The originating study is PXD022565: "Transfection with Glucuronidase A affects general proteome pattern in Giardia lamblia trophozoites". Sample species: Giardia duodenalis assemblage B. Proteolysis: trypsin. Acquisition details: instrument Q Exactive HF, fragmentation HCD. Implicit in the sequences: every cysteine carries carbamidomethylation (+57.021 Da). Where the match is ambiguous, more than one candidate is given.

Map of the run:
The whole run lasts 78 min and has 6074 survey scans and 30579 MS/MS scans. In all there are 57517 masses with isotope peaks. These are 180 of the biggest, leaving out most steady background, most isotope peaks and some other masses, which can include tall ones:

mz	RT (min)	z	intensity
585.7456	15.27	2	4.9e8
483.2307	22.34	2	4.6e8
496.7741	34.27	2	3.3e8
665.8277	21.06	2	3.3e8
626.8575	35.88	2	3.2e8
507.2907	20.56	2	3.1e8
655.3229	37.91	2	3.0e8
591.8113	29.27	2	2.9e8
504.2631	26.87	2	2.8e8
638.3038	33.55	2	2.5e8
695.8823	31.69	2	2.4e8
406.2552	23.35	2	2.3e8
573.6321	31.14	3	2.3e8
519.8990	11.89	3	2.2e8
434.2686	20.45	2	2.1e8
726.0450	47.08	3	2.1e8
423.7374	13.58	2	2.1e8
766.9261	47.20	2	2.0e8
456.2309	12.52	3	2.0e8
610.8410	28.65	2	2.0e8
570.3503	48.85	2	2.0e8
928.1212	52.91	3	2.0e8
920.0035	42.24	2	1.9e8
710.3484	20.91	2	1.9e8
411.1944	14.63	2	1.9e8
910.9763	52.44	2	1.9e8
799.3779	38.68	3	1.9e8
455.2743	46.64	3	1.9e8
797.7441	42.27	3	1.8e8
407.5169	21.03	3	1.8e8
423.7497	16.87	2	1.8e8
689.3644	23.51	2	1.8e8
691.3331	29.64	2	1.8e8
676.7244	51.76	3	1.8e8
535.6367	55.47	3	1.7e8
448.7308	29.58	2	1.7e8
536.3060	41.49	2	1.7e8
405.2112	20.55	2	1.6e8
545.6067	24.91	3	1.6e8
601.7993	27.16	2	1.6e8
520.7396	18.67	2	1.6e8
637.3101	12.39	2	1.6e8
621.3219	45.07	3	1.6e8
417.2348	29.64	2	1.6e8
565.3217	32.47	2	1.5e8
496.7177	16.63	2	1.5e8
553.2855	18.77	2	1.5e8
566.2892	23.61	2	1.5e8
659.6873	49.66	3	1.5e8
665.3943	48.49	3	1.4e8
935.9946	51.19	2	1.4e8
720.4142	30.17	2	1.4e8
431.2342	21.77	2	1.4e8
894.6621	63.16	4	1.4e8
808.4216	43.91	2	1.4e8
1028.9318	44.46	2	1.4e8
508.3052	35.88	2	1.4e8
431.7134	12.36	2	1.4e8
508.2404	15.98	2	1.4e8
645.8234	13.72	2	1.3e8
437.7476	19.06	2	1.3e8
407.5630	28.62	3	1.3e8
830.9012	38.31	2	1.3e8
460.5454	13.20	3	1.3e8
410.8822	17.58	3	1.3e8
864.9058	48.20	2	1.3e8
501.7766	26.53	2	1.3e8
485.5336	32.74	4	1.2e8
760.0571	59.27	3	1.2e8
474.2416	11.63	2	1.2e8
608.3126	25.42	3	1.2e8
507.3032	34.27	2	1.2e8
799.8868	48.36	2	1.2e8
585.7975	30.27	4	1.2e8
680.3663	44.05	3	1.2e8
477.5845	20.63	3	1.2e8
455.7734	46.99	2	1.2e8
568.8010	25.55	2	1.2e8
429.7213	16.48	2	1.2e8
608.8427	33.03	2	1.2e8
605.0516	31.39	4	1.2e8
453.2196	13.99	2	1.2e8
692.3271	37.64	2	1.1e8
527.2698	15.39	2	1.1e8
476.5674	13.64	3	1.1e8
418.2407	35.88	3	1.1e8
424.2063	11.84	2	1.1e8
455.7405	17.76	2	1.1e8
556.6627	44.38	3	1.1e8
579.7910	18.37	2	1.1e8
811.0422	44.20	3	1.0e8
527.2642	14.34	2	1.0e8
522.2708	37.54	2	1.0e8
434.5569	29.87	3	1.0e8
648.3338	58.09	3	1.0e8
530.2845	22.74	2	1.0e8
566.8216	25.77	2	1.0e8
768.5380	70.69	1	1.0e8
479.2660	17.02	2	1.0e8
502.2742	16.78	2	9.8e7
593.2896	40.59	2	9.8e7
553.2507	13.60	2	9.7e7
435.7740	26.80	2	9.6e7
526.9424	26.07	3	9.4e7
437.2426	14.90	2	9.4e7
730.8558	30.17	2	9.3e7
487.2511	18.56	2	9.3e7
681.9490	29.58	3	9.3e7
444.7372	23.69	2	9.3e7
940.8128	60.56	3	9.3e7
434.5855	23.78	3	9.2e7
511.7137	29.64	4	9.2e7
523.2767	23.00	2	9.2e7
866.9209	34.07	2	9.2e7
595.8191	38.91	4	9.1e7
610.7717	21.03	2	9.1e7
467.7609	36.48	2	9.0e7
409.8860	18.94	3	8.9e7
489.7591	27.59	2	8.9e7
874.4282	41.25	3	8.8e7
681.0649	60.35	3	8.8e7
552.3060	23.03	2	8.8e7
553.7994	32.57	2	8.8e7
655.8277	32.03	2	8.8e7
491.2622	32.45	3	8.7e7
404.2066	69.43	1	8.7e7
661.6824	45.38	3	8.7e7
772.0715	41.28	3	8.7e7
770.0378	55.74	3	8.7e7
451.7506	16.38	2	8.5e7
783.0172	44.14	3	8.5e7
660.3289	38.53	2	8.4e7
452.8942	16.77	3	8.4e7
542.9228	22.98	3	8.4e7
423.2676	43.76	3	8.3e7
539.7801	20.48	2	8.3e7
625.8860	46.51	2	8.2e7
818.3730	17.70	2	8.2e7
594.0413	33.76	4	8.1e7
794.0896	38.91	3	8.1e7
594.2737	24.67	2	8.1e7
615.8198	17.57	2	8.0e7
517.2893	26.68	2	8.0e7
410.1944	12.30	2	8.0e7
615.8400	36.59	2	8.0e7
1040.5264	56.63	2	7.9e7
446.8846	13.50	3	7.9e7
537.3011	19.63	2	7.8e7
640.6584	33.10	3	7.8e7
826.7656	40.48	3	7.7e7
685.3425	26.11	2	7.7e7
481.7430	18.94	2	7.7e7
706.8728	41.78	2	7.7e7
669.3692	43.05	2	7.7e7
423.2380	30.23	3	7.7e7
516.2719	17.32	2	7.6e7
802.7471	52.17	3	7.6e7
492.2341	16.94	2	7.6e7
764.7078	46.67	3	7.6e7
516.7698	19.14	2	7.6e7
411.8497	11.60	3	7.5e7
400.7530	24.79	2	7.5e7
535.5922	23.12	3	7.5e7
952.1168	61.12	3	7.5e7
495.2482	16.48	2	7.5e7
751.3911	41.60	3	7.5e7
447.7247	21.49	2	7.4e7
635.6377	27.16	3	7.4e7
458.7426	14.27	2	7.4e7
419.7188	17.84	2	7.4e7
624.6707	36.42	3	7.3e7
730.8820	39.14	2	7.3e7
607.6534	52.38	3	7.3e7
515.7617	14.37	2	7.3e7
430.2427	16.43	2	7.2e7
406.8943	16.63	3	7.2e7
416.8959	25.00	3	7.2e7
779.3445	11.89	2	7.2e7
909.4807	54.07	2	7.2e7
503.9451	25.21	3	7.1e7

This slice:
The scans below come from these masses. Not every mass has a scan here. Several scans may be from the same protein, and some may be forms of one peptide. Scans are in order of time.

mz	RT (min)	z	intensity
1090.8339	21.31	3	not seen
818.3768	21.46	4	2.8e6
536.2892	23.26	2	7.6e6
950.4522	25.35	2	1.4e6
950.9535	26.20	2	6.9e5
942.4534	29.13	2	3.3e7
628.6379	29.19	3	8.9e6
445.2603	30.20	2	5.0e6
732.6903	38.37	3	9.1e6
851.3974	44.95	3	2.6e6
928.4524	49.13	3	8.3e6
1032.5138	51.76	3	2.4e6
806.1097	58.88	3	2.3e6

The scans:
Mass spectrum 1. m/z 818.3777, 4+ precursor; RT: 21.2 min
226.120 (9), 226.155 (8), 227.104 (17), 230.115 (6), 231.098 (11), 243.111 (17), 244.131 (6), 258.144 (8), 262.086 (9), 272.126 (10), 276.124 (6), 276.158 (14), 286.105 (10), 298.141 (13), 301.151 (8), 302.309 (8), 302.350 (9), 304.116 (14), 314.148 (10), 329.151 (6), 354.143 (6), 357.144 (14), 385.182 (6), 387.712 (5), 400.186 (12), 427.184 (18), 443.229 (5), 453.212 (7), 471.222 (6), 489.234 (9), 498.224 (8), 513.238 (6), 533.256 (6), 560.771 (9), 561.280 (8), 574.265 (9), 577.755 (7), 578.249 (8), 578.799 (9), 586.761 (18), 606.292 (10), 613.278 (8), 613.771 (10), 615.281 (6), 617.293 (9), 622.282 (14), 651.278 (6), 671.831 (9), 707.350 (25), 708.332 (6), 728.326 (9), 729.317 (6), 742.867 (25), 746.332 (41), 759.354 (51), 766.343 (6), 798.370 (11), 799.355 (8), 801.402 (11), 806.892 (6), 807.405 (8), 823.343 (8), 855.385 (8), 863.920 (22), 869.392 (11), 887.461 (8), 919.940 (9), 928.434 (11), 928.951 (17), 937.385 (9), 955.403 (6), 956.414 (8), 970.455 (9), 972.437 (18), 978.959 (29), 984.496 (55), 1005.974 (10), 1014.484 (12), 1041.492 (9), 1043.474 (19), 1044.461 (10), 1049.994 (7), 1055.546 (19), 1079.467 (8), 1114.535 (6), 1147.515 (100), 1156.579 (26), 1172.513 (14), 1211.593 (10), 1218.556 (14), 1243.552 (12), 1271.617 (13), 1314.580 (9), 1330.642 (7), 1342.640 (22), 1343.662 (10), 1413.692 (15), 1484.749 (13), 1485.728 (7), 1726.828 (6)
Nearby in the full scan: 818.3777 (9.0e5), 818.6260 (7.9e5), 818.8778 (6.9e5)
Assignment: SDTANKEPEAEAATENQAAADTAPKPEQEEK 99%
Assigned peaks:
mz,ion
226.12,internal AAT-H2O
226.16,internal PK
227.10,internal EP
231.10,internal TE
243.11,internal NQ
244.13,internal AAT
258.14,y2-H2O
272.13,internal AEA
276.12,a3
276.16,y2
286.11,b3-H2O
298.14,internal PEA
304.12,b3
314.15,internal NQA
357.14,b4-H2O
385.18,internal NQAA
427.18,internal EPEA
443.23,internal ANKE
498.22,internal PEAEA
513.24,b10-H2O²⁺
533.26,y4
577.76,b11-H2O²⁺
578.25,b11-NH3²⁺
578.80,y10²⁺
586.76,b11²⁺
613.28,b12-H2O²⁺
613.77,b12-NH3²⁺
617.29,b6
622.28,b12²⁺
671.83,y12²⁺
707.35,y13²⁺
728.33,b7-H2O
729.32,b7-NH3
742.87,y14²⁺
746.33,b7
759.35,y6
798.37,y15-NH3²⁺
806.89,y15²⁺
863.92,y16²⁺
887.46,y7
919.94,y17-NH3²⁺
928.43,y17²⁺
955.40,b9-NH3
956.41,b19-NH3²⁺
970.46,y18-NH3²⁺
972.44,b9
978.96,y18²⁺
984.50,y8
1005.97,y19-NH3²⁺
1014.48,y19²⁺
1041.49,y20-NH3²⁺
1043.47,b10
1049.99,y20²⁺
1055.55,y9
1114.54,y21²⁺
1156.58,y10
1172.51,b11
1243.55,b12
1271.62,y11
1314.58,b13
1342.64,y12
1413.69,y13
1484.75,y14
1726.83,y16

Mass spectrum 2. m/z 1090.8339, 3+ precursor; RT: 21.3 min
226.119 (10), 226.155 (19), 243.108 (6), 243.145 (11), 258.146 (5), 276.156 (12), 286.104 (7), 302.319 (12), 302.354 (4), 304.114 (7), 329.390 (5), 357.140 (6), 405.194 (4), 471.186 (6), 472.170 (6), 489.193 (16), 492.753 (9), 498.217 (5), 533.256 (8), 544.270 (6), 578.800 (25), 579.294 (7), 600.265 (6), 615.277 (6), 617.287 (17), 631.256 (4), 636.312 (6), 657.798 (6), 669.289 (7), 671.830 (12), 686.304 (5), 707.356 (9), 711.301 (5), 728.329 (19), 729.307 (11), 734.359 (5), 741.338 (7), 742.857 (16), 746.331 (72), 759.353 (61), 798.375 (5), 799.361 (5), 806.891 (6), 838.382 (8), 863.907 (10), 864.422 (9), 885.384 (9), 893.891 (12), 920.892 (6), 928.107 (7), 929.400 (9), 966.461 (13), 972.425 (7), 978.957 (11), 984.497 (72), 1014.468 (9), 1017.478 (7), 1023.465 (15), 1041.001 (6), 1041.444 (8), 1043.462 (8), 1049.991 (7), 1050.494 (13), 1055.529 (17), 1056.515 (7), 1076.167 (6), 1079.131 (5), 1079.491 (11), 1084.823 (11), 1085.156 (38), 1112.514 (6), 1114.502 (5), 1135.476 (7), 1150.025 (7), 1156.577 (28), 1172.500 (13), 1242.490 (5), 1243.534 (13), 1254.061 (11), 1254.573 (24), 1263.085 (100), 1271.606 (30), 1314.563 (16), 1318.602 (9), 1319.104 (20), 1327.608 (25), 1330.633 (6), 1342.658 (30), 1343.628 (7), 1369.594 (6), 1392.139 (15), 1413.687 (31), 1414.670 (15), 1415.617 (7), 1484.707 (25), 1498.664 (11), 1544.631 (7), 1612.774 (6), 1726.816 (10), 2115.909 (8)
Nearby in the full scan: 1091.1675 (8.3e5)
Same neutral mass as scan 1, in a different charge state and at about the same time. The peaks in common include that scan's y13²⁺, y14²⁺, y15²⁺, y16, y16²⁺, y18²⁺, y19²⁺ and y20²⁺.
Assignment: SDTANKEPEAEAATENQAAADTAPKPEQEEK 99%
Assigned peaks:
mz,ion
226.16,internal PK
243.11,internal NQ
243.15,internal NK
258.15,y2-H2O
276.16,y2
286.10,b3-H2O
304.11,b3
357.14,b4-H2O
405.19,y3
471.19,b5-H2O
472.17,b5-NH3
489.19,b5
492.75,y8²⁺
498.22,internal PEAEA
533.26,y4
578.80,y10²⁺
600.27,b6-NH3
617.29,b6
636.31,y11²⁺
657.80,b13²⁺
671.83,y12²⁺
707.36,y13²⁺
728.33,b7-H2O
729.31,b7-NH3
734.36,y14-NH3²⁺
741.34,y6-H2O
742.86,y14²⁺
746.33,b7
759.35,y6
798.38,y15-NH3²⁺
806.89,y15²⁺
863.91,y16²⁺
885.38,b17-NH3²⁺
893.89,b17²⁺
920.89,b18-NH3²⁺
929.40,b18²⁺
972.43,b9
978.96,y18²⁺
984.50,y8
1014.47,y19²⁺
1041.00,y20-H2O²⁺
1043.46,b10
1049.99,y20²⁺
1050.49,y20²⁺ iso1
1055.53,y9
1084.82,parent-H2O³⁺
1085.16,parent-NH3³⁺
1114.50,y21²⁺
1135.48,b23-NH3²⁺
1150.03,y22²⁺
1156.58,y10
1172.50,b11
1243.53,b12
1254.06,y24-H2O²⁺
1254.57,y11-NH3
1263.09,y24²⁺
1271.61,y11
1314.56,b13
1318.60,y25-H2O²⁺
1319.10,y25-NH3²⁺
1327.61,y25²⁺
1342.66,y12
1413.69,y13
1415.62,b14
1484.71,y14
1612.77,y15
1726.82,y16

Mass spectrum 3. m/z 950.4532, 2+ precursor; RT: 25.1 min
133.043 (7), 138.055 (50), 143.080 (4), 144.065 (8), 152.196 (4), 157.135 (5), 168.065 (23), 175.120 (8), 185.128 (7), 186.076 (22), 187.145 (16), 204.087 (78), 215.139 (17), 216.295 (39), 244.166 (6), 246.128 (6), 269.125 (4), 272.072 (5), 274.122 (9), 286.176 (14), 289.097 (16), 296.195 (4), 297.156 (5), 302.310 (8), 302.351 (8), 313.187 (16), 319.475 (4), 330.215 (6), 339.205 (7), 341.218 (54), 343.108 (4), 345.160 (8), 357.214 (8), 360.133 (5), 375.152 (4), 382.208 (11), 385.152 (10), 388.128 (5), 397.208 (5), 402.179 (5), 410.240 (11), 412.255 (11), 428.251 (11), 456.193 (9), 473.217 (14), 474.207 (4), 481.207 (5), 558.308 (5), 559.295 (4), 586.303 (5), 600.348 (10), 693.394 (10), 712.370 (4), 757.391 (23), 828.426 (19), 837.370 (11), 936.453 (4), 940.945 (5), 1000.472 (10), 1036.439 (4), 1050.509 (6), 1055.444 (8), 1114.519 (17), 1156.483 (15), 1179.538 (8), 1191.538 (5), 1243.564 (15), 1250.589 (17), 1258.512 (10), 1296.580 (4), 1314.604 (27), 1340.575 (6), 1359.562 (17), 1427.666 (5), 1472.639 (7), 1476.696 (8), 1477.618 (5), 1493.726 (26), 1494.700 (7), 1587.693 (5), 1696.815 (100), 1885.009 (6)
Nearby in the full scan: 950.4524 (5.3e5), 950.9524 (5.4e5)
Assignment: IAQCIAENGDAPTM(ox)APPK 99%
Assigned peaks:
mz,ion
133.04,C(cam) immonium
157.14,a2
185.13,b2
244.17,y2
313.19,b3
341.22,y3
345.16,internal CIA
360.13,internal AQC
402.18,internal QCI
412.26,y4
456.19,b4-NH3
473.22,b4
558.31,a5
559.30,y5
586.30,b5
693.39,y7-CH4SO
757.39,y7
828.43,y8
1000.47,y10
1055.44,b10-NH3
1114.52,y11
1243.56,y12
1296.58,y13-H2O
1314.60,y13

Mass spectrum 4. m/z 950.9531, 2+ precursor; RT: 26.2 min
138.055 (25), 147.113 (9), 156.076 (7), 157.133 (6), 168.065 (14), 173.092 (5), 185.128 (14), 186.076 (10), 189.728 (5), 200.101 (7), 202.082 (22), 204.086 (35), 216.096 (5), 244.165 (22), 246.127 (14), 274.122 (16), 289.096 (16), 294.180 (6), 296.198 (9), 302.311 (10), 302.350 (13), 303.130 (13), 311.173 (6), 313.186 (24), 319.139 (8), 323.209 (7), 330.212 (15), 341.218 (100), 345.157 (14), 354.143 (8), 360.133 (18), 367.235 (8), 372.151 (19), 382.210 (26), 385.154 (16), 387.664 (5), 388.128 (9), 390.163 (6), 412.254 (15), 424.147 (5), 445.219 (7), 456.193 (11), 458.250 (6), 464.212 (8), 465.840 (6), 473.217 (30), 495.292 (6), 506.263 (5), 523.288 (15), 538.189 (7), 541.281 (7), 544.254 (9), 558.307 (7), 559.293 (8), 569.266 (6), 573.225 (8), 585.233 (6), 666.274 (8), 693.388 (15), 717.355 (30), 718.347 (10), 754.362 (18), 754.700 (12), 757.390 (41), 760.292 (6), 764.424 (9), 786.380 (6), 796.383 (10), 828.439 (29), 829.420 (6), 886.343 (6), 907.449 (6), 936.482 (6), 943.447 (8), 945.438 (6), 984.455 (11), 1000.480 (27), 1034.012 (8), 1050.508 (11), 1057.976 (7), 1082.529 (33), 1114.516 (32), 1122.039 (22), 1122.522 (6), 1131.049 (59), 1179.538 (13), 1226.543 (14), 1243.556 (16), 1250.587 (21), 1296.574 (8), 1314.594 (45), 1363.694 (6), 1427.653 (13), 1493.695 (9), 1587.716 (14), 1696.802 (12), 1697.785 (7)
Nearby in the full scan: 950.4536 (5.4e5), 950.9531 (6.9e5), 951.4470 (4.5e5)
Assignment: IAQCIAENGDAPTM(ox)APPK at M+1 99%
Assigned peaks:
mz,ion
147.11,y1
157.13,a2
185.13,b2
244.17,y2
313.19,b3
323.21,y3-H2O
341.22,y3
345.16,internal CIA
360.13,internal AQC
372.15,internal AENG
412.25,y4
445.22,a4
456.19,b4-NH3
473.22,b4
495.29,y5-CH4SO
559.29,y5
693.39,y7-CH4SO
757.39,y7
764.42,y8-CH4SO
786.38,b7
936.48,y10-CH4SO
943.45,y9
1000.48,y10
1114.52,y11
1226.54,y12-NH3
1243.56,y12
1296.57,y13-H2O
1314.59,y13
1587.72,y15

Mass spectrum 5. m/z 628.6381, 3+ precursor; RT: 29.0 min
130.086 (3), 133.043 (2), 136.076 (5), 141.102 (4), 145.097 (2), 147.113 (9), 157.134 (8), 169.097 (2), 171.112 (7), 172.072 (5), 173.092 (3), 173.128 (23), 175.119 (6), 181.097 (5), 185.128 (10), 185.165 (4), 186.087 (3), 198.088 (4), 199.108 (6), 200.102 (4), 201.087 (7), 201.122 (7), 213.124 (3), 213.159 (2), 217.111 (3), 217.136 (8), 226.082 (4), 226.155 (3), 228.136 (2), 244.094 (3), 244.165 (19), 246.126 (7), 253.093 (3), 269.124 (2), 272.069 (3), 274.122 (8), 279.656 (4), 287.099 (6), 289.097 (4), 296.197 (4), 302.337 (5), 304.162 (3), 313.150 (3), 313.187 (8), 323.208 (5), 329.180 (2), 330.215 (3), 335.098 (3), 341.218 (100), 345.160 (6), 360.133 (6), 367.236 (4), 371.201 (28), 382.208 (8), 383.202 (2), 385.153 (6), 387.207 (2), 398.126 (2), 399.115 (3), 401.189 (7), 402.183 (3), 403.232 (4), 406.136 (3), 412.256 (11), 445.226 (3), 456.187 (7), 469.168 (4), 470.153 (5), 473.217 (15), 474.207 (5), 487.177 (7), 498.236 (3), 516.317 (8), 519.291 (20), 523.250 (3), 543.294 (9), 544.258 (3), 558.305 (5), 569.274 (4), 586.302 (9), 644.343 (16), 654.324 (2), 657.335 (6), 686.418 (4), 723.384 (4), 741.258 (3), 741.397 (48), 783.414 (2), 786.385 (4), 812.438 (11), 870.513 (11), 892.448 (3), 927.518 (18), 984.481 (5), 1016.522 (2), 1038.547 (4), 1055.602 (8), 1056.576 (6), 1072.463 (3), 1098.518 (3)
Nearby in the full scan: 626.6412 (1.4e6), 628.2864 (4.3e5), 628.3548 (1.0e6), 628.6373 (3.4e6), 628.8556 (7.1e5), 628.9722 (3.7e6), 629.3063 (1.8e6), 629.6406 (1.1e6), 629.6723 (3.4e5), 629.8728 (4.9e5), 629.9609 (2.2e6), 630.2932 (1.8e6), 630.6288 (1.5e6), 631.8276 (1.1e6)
Relative to scan 3, this peptide measures about 16.00 Da lighter. Recurring here: that scan's b2, b3, b4, b5, y2, y3 and y4. Moved by the same mass: that scan's y5 to 543.29, y7 to 741.40, y8 to 812.44, y10 to 984.48, y11 to 1098.52.
Assignment: IAQCIAENGDAPTMAPPK 99%
Assigned peaks:
mz,ion
130.09,y1-NH3
133.04,C(cam) immonium
141.10,internal AP-CO
147.11,y1
157.13,a2
169.10,internal AP
171.11,y3²⁺
172.07,internal NG
173.09,internal AE-CO
181.10,internal PT-H2O
185.13,b2
199.11,internal PT
200.10,internal AQ
201.09,internal AE
226.08,internal EN-H2O
226.16,y2-H2O
244.09,internal EN
244.17,y2
246.13,internal CI-CO
274.12,internal CI
287.10,internal NGD
289.10,internal QC
313.19,b3
323.21,y3-H2O
341.22,y3
345.16,internal CIA
360.13,internal AQC
371.20,y7²⁺
402.18,internal QCI
412.26,y4
456.19,b4-NH3
473.22,b4
498.24,internal PTMAP
543.29,y5
558.31,a5
569.27,b5-NH3
586.30,b5
644.34,y6
657.34,b6
723.38,y7-H2O
741.40,y7
786.39,b7
812.44,y8
984.48,y10
1072.46,b10
1098.52,y11

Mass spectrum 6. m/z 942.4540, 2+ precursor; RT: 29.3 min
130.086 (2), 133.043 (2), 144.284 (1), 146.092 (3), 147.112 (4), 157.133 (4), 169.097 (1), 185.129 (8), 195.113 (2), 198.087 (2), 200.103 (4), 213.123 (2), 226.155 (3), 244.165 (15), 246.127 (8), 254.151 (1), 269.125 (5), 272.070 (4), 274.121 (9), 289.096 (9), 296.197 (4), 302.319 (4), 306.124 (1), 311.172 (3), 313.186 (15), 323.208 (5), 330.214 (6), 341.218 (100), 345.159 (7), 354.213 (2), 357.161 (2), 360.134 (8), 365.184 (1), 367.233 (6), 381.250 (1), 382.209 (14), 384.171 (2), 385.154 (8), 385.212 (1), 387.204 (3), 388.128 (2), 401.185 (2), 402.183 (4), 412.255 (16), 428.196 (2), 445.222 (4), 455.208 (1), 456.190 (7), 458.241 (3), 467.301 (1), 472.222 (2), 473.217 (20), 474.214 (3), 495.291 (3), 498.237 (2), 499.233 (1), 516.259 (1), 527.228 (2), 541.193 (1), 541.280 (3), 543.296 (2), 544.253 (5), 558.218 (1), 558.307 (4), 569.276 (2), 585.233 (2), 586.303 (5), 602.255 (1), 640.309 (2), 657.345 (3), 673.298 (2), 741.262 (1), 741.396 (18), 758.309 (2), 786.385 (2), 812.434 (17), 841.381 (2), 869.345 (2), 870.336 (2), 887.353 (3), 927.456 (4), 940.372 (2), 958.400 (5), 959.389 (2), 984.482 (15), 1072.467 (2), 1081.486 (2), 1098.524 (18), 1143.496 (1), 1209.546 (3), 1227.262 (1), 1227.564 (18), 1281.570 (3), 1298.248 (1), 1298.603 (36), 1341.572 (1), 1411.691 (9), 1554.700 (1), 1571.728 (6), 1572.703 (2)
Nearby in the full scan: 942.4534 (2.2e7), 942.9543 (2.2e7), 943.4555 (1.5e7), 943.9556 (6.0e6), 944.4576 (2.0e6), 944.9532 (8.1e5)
The same neutral mass as scan 5, at another charge and at about the same time. Recurring here: scan 5's y2, y3, y4, y5, y7, y8, y10 and y11.
Assignment: IAQCIAENGDAPTMAPPK 99%
Assigned peaks:
mz,ion
130.09,y1-NH3
133.04,C(cam) immonium
147.11,y1
157.13,a2
169.10,internal AP
185.13,b2
195.11,internal PP
200.10,internal AQ
226.16,y2-H2O
244.17,y2
246.13,internal CI-CO
274.12,internal CI
289.10,internal QC
313.19,b3
323.21,y3-H2O
341.22,y3
345.16,internal CIA
360.13,internal AQC
401.19,internal APTM
402.18,internal QCI
412.26,y4
445.22,a4
455.21,b4-H2O
456.19,b4-NH3
473.22,b4
498.24,internal PTMAP
543.30,y5
558.31,a5
569.28,b5-NH3
586.30,b5
640.31,b6-NH3
657.35,b6
741.40,y7
786.39,b7
812.43,y8
841.38,y16-H2O²⁺
927.46,y9
984.48,y10
1072.47,b10
1098.52,y11
1209.55,y12-H2O
1227.56,y12
1281.57,y13-NH3
1298.60,y13
1411.69,y14
1554.70,y15-NH3
1571.73,y15

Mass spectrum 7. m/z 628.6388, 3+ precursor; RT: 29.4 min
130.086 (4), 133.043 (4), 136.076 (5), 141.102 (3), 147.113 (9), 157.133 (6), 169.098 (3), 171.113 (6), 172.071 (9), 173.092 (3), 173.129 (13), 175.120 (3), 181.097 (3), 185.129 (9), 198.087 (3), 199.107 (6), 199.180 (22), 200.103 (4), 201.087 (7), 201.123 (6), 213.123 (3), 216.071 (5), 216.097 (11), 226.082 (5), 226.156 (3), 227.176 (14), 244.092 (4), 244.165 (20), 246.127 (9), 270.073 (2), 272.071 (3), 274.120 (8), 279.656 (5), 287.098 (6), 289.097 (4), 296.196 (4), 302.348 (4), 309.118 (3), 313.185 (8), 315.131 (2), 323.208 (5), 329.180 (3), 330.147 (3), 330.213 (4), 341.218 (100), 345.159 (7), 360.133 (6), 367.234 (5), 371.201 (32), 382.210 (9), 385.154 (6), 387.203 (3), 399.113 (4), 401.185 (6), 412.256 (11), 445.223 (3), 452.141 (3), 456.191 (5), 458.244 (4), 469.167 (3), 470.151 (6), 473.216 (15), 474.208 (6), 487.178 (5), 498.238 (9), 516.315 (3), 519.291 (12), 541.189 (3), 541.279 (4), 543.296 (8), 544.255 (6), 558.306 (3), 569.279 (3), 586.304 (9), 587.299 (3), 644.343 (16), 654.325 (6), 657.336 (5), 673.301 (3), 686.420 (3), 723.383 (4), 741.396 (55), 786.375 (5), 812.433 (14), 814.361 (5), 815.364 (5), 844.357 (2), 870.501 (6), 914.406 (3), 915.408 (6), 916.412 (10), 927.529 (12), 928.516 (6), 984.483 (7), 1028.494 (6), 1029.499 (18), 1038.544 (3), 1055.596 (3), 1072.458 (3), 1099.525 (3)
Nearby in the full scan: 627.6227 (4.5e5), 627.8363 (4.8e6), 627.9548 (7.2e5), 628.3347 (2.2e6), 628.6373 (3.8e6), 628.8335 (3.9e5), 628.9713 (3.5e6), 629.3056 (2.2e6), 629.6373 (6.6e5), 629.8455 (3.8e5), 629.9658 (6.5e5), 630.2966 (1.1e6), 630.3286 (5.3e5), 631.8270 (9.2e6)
Same neutral mass as scan 6, at another charge and at about the same time. The peaks in common include scan 6's y1, y2, y3, y4, y5, y7, y8 and y10.
Assignment: IAQCIAENGDAPTMAPPK 99%
Assigned peaks:
mz,ion
130.09,y1-NH3
133.04,C(cam) immonium
141.10,internal AP-CO
147.11,y1
157.13,a2
169.10,internal AP
171.11,y3²⁺
172.07,internal NG
173.09,internal AE-CO
181.10,internal PT-H2O
185.13,b2
199.11,internal PT
200.10,internal AQ
201.09,internal AE
216.10,internal EN-CO
226.08,internal EN-H2O
226.16,y2-H2O
244.09,internal EN
244.17,y2
246.13,internal CI-CO
274.12,internal CI
287.10,internal NGD
289.10,internal QC
313.19,b3
315.13,internal AEN
323.21,y3-H2O
330.15,internal PTM
341.22,y3
345.16,internal CIA
360.13,internal AQC
371.20,y7²⁺
401.19,internal APTM
412.26,y4
445.22,a4
456.19,b4-NH3
473.22,b4
498.24,internal PTMAP
543.30,y5
558.31,a5
569.28,b5-NH3
586.30,b5
644.34,y6
657.34,b6
723.38,y7-H2O
741.40,y7
786.38,b7
812.43,y8
984.48,y10

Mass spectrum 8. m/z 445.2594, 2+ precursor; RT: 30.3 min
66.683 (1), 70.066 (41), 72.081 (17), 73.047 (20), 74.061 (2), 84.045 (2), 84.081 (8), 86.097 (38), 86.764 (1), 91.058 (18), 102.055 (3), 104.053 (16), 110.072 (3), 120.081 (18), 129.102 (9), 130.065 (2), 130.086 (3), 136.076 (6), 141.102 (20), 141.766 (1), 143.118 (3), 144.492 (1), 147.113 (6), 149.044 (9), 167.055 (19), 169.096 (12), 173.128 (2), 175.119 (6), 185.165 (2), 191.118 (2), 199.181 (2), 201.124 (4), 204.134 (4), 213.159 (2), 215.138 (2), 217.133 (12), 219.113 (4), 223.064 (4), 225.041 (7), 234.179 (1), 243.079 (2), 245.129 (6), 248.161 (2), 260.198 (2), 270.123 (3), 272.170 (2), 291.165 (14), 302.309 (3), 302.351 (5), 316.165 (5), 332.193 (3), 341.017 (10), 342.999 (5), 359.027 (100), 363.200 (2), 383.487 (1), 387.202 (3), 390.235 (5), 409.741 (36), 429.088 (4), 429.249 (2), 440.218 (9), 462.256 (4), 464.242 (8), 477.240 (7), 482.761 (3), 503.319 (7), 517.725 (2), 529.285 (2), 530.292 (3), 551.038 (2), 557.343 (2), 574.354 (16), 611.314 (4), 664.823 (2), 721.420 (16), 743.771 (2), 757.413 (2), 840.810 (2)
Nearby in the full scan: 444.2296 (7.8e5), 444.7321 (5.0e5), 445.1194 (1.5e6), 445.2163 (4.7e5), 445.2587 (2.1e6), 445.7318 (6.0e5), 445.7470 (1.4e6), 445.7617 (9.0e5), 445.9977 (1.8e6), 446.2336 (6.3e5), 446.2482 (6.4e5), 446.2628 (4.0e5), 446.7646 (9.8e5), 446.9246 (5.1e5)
Assignment: APFALVSGK 99%
Assigned peaks:
mz,ion
70.07,P immonium
72.08,V immonium
84.08,K-NH3 immonium
86.10,L/I immonium
120.08,F immonium
129.10,y1-H2O
130.09,y1-NH3
141.10,a2
147.11,y1
169.10,b2
185.17,internal LV-CO
191.12,internal FA-CO
204.13,y2
213.16,internal LV
217.13,internal PF-CO
219.11,internal FA
245.13,internal PF
291.17,y3
316.17,b3
332.19,internal FAL
387.20,b4
390.24,y4
409.74,y8²⁺
429.25,internal PFAL
503.32,y5
574.35,y6
721.42,y7

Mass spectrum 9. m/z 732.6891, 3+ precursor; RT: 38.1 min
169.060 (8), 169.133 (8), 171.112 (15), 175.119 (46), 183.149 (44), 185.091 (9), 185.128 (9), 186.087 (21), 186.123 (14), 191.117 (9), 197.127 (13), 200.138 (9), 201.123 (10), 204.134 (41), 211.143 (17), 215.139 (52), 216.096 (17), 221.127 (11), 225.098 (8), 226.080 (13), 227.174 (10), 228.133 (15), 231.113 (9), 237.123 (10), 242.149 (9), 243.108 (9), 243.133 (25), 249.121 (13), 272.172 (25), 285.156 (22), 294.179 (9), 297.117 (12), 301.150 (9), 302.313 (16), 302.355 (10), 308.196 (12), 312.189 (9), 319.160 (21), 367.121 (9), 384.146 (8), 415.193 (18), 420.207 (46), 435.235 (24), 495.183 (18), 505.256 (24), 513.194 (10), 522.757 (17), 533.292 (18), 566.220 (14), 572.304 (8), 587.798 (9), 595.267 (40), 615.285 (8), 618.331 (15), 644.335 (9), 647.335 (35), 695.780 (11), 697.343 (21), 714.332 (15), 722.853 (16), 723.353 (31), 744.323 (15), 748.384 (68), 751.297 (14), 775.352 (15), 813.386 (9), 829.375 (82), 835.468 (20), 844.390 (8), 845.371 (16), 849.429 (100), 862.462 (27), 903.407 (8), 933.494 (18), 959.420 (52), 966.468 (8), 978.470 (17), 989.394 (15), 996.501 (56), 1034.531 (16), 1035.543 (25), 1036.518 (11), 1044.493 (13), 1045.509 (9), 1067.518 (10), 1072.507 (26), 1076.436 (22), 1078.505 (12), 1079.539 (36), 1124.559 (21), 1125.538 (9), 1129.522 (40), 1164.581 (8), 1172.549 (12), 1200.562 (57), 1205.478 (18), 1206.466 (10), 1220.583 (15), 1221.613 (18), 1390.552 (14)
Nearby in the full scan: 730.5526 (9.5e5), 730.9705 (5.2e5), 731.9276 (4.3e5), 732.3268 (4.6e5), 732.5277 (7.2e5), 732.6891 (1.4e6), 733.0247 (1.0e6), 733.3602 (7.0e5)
Assignment: GAYSVHETGGLGAFTTNITDGK 99%
Assigned peaks:
mz,ion
186.12,y2-H2O
204.13,y2
216.10,internal TGG
228.13,internal GGL
242.15,internal LGA
285.16,internal GGLG
301.15,y3-H2O
319.16,y3
420.21,y4
533.29,y5
615.29,b6
647.34,y6
744.32,b7
748.38,y7
845.37,b8
849.43,y8
959.42,b10
996.50,y9
1072.51,b11
1124.56,y11
1129.52,b12
1200.56,b13

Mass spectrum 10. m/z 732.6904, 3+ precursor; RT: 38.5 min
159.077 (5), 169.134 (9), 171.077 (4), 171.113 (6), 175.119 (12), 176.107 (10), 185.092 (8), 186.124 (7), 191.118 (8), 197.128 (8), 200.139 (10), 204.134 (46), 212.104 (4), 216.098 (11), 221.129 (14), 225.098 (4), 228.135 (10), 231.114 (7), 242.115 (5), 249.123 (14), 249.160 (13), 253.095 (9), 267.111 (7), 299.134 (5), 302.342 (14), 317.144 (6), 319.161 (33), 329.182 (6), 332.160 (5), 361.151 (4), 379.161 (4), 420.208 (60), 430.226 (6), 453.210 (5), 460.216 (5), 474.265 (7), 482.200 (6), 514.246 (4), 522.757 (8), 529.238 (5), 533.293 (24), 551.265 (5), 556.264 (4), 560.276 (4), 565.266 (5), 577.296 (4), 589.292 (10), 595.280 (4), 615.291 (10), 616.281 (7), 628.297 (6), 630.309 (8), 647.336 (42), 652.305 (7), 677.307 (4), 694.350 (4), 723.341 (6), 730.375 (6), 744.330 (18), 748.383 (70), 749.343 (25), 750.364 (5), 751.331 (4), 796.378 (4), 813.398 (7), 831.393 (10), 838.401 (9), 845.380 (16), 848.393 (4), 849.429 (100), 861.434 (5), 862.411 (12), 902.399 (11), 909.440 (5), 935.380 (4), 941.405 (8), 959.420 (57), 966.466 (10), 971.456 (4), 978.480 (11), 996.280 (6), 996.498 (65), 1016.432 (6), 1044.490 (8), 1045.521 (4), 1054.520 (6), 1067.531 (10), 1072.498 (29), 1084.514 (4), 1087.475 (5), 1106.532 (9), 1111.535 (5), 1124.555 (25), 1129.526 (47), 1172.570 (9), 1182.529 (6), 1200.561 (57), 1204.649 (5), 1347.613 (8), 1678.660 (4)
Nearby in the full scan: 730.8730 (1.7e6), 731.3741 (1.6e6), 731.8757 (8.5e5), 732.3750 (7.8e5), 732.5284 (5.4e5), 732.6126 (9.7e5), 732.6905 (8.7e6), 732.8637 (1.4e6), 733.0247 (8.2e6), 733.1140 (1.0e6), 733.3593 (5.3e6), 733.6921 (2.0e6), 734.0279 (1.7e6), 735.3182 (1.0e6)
Same precursor as scan 9 and at about the same time. Shared peaks include that scan's y3, y4, y5, y6, y7, y8, y9 and y11.
Assignment: GAYSVHETGGLGAFTTNITDGK 99%
Assigned peaks:
mz,ion
159.08,internal TG
171.11,internal GL
186.12,y2-H2O
200.14,internal NI-CO
204.13,y2
216.10,internal TN
221.13,internal FT-CO
228.14,internal NI
231.11,internal FT-H2O
249.12,internal FT
267.11,internal HE
299.13,internal TTN-H2O
317.14,internal TTN
319.16,y3
329.18,internal TNI
361.15,b4-H2O
379.16,b4
420.21,y4
430.23,internal TTNI
453.21,internal SVHE
460.22,b5-H2O
533.29,y5
556.26,b12-H2O²⁺
565.27,b12²⁺
615.29,b6
630.31,y6-NH3
647.34,y6
730.38,y7-H2O
744.33,b7
748.38,y7
845.38,b8
849.43,y8
902.40,b9
941.41,b10-H2O
959.42,b10
978.48,y9-H2O
996.50,y9
1067.53,y10
1072.50,b11
1124.56,y11
1129.53,b12
1172.57,a13
1200.56,b13

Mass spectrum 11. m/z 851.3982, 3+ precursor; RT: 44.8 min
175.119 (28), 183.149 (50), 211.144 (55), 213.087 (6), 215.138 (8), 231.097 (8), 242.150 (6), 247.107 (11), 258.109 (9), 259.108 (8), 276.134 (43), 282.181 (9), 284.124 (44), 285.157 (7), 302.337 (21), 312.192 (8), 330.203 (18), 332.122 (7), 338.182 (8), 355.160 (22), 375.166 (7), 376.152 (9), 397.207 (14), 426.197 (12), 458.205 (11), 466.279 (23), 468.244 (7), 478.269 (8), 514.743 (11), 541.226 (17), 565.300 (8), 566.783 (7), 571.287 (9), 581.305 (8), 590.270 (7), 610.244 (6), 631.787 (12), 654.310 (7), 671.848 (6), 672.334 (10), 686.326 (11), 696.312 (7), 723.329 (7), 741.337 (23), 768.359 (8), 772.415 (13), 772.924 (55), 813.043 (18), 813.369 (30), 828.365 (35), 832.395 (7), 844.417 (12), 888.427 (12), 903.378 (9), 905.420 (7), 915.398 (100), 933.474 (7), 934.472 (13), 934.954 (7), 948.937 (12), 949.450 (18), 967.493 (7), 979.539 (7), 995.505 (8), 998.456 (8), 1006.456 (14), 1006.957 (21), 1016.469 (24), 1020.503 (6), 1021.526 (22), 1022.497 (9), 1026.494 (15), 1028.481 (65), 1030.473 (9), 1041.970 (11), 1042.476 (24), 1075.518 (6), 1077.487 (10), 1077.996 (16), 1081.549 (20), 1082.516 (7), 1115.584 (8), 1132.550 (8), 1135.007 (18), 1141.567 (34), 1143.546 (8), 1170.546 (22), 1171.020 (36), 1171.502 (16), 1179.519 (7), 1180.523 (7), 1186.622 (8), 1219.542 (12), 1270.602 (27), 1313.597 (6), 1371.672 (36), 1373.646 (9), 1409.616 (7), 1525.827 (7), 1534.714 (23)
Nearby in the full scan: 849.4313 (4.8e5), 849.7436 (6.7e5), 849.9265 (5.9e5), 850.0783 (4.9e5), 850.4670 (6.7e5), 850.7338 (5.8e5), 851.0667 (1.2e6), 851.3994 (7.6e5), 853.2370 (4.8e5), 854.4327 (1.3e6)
Assignment: LPADAADSFQYTELLSSCDKYR at M+2 99%
Assigned peaks:
mz,ion
175.12,y1
183.15,a2
211.14,b2
213.09,internal TE-H2O
231.10,internal TE
258.11,internal ADA
276.13,internal FQ
282.18,b3
284.12,internal PAD
338.18,y2
355.16,internal PADA
397.21,b4
426.20,internal PADAA
458.21,y7²⁺
466.28,y3
468.24,b5
514.74,y8²⁺
541.23,internal PADAAD
571.29,y9²⁺
581.31,y4
654.31,b7
686.33,y11²⁺
723.33,b8-H2O
741.34,b8
828.37,y6
905.42,y14²⁺
915.40,y7
948.94,y15²⁺
998.46,b10-H2O
1006.46,y16²⁺
1006.96,y16²⁺ iso1
1016.47,b10
1028.48,y8
1041.97,y17²⁺
1042.48,y17²⁺ iso1
1077.49,y18²⁺
1078.00,y18²⁺ iso1
1135.01,y19²⁺
1141.57,y9
1179.52,b11
1180.52,b11 iso1
1270.60,y10
1371.67,y11
1409.62,b13
1534.71,y12

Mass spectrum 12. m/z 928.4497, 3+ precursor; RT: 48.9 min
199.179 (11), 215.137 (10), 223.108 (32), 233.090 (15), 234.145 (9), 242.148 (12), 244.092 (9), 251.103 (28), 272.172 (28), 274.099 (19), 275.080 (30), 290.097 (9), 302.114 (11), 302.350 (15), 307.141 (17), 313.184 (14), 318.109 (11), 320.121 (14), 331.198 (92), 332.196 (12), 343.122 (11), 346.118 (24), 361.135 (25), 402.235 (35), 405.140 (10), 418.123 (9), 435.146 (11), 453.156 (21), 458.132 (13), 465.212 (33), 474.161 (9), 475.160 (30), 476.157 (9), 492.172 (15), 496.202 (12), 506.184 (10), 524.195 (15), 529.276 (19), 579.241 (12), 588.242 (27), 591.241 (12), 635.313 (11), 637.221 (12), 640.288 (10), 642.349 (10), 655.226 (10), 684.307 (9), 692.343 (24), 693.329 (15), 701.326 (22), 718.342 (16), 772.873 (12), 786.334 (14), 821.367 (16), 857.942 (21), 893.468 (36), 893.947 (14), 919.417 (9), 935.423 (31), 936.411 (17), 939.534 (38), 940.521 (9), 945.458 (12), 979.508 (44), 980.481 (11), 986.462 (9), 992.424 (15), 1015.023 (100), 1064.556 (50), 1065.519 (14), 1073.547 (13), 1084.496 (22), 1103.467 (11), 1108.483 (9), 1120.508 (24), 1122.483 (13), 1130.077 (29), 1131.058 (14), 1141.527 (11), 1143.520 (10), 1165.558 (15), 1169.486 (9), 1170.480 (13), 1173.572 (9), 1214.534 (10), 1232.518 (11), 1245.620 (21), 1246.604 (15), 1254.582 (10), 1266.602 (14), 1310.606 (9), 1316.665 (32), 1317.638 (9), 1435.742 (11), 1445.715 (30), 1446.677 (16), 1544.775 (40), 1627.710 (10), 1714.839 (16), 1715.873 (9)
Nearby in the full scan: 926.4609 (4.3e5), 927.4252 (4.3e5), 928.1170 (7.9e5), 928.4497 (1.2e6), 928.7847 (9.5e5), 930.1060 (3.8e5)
Assignment: YSSDAMVATAAGIVEAGDKNIGCVAPSK at M+1 99%
Assigned peaks:
mz,ion
223.11,a2
233.09,b2-H2O
234.15,y2
242.15,y5-H2O²⁺
244.09,internal AGD
251.10,b2
290.10,internal SSD
313.18,y3-H2O
318.11,internal DAM
320.12,b3-H2O
331.20,y3
361.14,internal SSDA
402.24,y4
435.15,b4-H2O
453.16,b4
496.20,a5
506.18,b5-H2O
524.20,b5
637.22,b6-H2O
701.33,y7-NH3
857.94,y17²⁺
893.47,y18²⁺
979.51,y20²⁺
1015.02,y21²⁺
1064.56,y22²⁺
1130.08,y23²⁺
1141.53,b23²⁺
1245.62,y12
1316.67,y13
1445.72,y14
1544.78,y15

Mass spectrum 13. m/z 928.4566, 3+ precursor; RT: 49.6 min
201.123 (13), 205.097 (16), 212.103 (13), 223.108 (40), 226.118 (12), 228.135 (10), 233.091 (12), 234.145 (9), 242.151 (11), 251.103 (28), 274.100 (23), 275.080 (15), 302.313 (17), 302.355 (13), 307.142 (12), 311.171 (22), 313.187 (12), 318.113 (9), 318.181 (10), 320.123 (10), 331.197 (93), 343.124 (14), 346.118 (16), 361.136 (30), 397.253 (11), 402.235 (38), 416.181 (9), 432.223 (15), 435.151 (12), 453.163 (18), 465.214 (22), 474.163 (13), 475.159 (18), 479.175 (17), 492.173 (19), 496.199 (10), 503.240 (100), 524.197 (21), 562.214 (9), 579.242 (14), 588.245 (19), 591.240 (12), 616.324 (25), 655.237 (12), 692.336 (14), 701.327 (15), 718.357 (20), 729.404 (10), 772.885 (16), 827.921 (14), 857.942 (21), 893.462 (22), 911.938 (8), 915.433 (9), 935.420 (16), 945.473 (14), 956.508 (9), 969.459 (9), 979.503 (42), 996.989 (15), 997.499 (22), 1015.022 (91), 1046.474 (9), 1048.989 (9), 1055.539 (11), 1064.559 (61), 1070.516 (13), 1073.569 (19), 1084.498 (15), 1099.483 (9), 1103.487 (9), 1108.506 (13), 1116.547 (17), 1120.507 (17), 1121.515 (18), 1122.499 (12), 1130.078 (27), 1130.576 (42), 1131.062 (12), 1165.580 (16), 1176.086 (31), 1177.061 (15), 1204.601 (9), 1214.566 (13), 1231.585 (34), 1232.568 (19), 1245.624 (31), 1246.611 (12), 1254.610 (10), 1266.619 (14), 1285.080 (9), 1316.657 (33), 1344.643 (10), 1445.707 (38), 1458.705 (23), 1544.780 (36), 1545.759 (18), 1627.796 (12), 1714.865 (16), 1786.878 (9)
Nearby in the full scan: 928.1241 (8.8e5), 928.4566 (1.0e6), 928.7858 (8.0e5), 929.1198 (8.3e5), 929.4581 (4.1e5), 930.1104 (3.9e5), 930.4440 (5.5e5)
Assignment: YSSDAMVATAAGIVEAGDKNIGCVAPSK at M+1 99%
Assigned peaks:
mz,ion
223.11,a2
228.14,internal NI
233.09,b2-H2O
234.15,y2
242.15,y5-H2O²⁺
251.10,b2
313.19,y3-H2O
318.11,internal DAM
320.12,b3-H2O
331.20,y3
361.14,internal SSDA
402.24,y4
435.15,b4-H2O
453.16,b4
496.20,a5
524.20,b5
655.24,b6
701.33,y7-NH3
718.36,y7
772.89,y15²⁺
857.94,y17²⁺
893.46,y18²⁺
945.47,y9
979.50,y20²⁺
1015.02,y21²⁺
1055.54,y22-H2O²⁺
1064.56,y22²⁺
1073.57,y10
1130.08,y23²⁺
1130.58,y23²⁺ iso1
1165.58,y24²⁺
1245.62,y12
1266.62,y26²⁺
1316.66,y13
1445.71,y14
1544.78,y15
1714.87,y17

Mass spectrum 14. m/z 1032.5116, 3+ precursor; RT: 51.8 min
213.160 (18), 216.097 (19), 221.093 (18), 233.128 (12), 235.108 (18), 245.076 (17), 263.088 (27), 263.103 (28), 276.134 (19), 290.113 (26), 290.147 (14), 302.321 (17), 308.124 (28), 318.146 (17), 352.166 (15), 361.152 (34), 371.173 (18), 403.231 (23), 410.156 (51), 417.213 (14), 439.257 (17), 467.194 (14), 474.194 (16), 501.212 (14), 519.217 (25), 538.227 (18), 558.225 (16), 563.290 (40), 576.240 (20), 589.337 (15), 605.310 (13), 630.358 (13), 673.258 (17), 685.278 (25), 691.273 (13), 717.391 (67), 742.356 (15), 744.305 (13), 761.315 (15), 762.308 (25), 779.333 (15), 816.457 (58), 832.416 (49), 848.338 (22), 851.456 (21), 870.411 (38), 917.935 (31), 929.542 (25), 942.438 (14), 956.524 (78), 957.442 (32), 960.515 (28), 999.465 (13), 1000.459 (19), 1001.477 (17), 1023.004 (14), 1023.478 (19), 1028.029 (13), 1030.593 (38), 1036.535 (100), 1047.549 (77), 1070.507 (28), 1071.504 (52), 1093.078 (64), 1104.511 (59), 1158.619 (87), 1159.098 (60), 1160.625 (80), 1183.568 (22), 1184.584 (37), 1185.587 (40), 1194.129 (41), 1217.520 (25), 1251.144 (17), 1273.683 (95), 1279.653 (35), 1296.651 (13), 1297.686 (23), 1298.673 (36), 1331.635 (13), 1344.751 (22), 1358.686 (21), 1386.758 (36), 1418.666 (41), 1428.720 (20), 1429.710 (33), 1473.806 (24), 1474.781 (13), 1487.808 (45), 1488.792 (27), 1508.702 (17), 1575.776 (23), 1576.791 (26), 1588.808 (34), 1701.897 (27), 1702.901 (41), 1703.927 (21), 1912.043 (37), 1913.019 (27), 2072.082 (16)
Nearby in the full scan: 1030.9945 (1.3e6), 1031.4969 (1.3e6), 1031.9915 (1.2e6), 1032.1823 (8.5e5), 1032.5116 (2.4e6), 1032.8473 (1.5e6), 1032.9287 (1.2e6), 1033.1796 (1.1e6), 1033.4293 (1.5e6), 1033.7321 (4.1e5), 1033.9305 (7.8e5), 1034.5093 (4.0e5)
Assignment: YGSAGTGNAMICPILDEAILSKNEAEITR at M+1 99%
Assigned peaks:
mz,ion
216.10,internal GSA
221.09,b2
290.11,b3-H2O
308.12,b3
361.15,b4-H2O
371.17,internal ICP
439.26,internal PILD
519.22,b6-H2O
576.24,b7-H2O
589.34,y5
691.27,b8-NH3
761.32,b9-H2O
762.31,b9-NH3
779.33,b9
832.42,y7
851.46,y15²⁺
956.52,y17²⁺
960.52,y8
1028.03,y18-NH3²⁺
1036.54,y18²⁺
1047.55,y9
1093.08,y19²⁺
1158.62,y20²⁺
1160.63,y10
1185.59,y21-NH3²⁺
1194.13,y21²⁺
1251.14,y22²⁺
1279.65,y23²⁺
1344.75,y12
1358.69,y25²⁺
1428.72,y27-H2O²⁺
1473.81,y13
1588.81,y14
1701.90,y15
1702.90,y15 iso1
1912.04,y17
2072.08,y18

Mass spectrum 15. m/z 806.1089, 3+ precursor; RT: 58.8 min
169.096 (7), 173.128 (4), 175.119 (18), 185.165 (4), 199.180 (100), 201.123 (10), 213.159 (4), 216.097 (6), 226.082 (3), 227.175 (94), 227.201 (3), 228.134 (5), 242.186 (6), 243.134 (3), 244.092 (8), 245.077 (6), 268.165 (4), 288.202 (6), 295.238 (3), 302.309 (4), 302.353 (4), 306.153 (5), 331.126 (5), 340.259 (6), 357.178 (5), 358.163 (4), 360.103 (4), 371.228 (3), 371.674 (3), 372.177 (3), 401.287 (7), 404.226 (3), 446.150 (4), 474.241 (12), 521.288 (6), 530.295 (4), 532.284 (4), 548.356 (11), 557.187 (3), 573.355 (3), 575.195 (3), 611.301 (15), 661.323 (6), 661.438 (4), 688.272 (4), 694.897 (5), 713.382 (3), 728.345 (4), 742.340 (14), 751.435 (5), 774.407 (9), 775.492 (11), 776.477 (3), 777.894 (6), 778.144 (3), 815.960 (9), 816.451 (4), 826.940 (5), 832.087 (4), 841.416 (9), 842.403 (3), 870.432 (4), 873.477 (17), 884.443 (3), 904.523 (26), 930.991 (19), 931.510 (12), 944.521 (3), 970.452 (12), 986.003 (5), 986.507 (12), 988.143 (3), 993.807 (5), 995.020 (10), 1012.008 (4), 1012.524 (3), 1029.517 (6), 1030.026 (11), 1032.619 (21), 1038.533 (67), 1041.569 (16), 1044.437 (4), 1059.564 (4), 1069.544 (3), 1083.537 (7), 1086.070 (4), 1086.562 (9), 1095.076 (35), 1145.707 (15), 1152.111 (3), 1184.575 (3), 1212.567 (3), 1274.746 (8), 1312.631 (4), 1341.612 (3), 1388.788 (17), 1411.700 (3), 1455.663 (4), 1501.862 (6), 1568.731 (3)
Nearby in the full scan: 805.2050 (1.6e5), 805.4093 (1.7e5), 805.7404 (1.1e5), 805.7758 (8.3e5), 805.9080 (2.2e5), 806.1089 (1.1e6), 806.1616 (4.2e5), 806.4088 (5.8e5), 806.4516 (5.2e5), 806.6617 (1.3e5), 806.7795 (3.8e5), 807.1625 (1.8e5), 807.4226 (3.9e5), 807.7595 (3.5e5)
Assignment: LLISQDDELNELKENLFLLR at M+1 99%
Assigned peaks:
mz,ion
173.13,internal IS-CO
175.12,y1
199.18,a2
201.12,internal IS
216.10,internal SQ
227.18,b2
228.13,internal LN
242.19,internal LK
243.13,internal EL
244.09,internal QD
245.08,internal DE
288.20,y2
331.13,internal SQD
340.26,b3
357.18,internal ELN
358.16,internal DEL
360.10,internal DDE
371.23,internal ELK
401.29,y3
446.15,internal SQDD
548.36,y4
573.36,y9²⁺
661.44,y5
694.90,y11²⁺
751.44,y12²⁺
815.96,y13²⁺
873.48,y14²⁺
904.52,y7
930.99,y15²⁺
986.00,y16-H2O²⁺
986.51,y16-NH3²⁺
995.02,y16²⁺
1030.03,y17-NH3²⁺
1032.62,y8
1038.53,y17²⁺
1086.07,y18-H2O²⁺
1086.56,y18-NH3²⁺
1095.08,y18²⁺
1145.71,y9
1274.75,y10
1388.79,y11
1501.86,y12

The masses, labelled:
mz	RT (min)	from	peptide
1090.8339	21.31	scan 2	SDTANKEPEAEAATENQAAADTAPKPEQEEK
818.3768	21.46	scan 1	SDTANKEPEAEAATENQAAADTAPKPEQEEK
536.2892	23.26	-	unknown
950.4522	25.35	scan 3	IAQCIAENGDAPTM(ox)APPK
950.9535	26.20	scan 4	IAQCIAENGDAPTM(ox)APPK at M+1
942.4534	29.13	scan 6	IAQCIAENGDAPTMAPPK
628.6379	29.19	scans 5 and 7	IAQCIAENGDAPTMAPPK
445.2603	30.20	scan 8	APFALVSGK
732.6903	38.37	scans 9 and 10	GAYSVHETGGLGAFTTNITDGK
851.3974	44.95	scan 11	LPADAADSFQYTELLSSCDKYR at M+2
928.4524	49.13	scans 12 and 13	YSSDAMVATAAGIVEAGDKNIGCVAPSK at M+1
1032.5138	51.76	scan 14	YGSAGTGNAMICPILDEAILSKNEAEITR at M+1
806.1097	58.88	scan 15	LLISQDDELNELKENLFLLR at M+1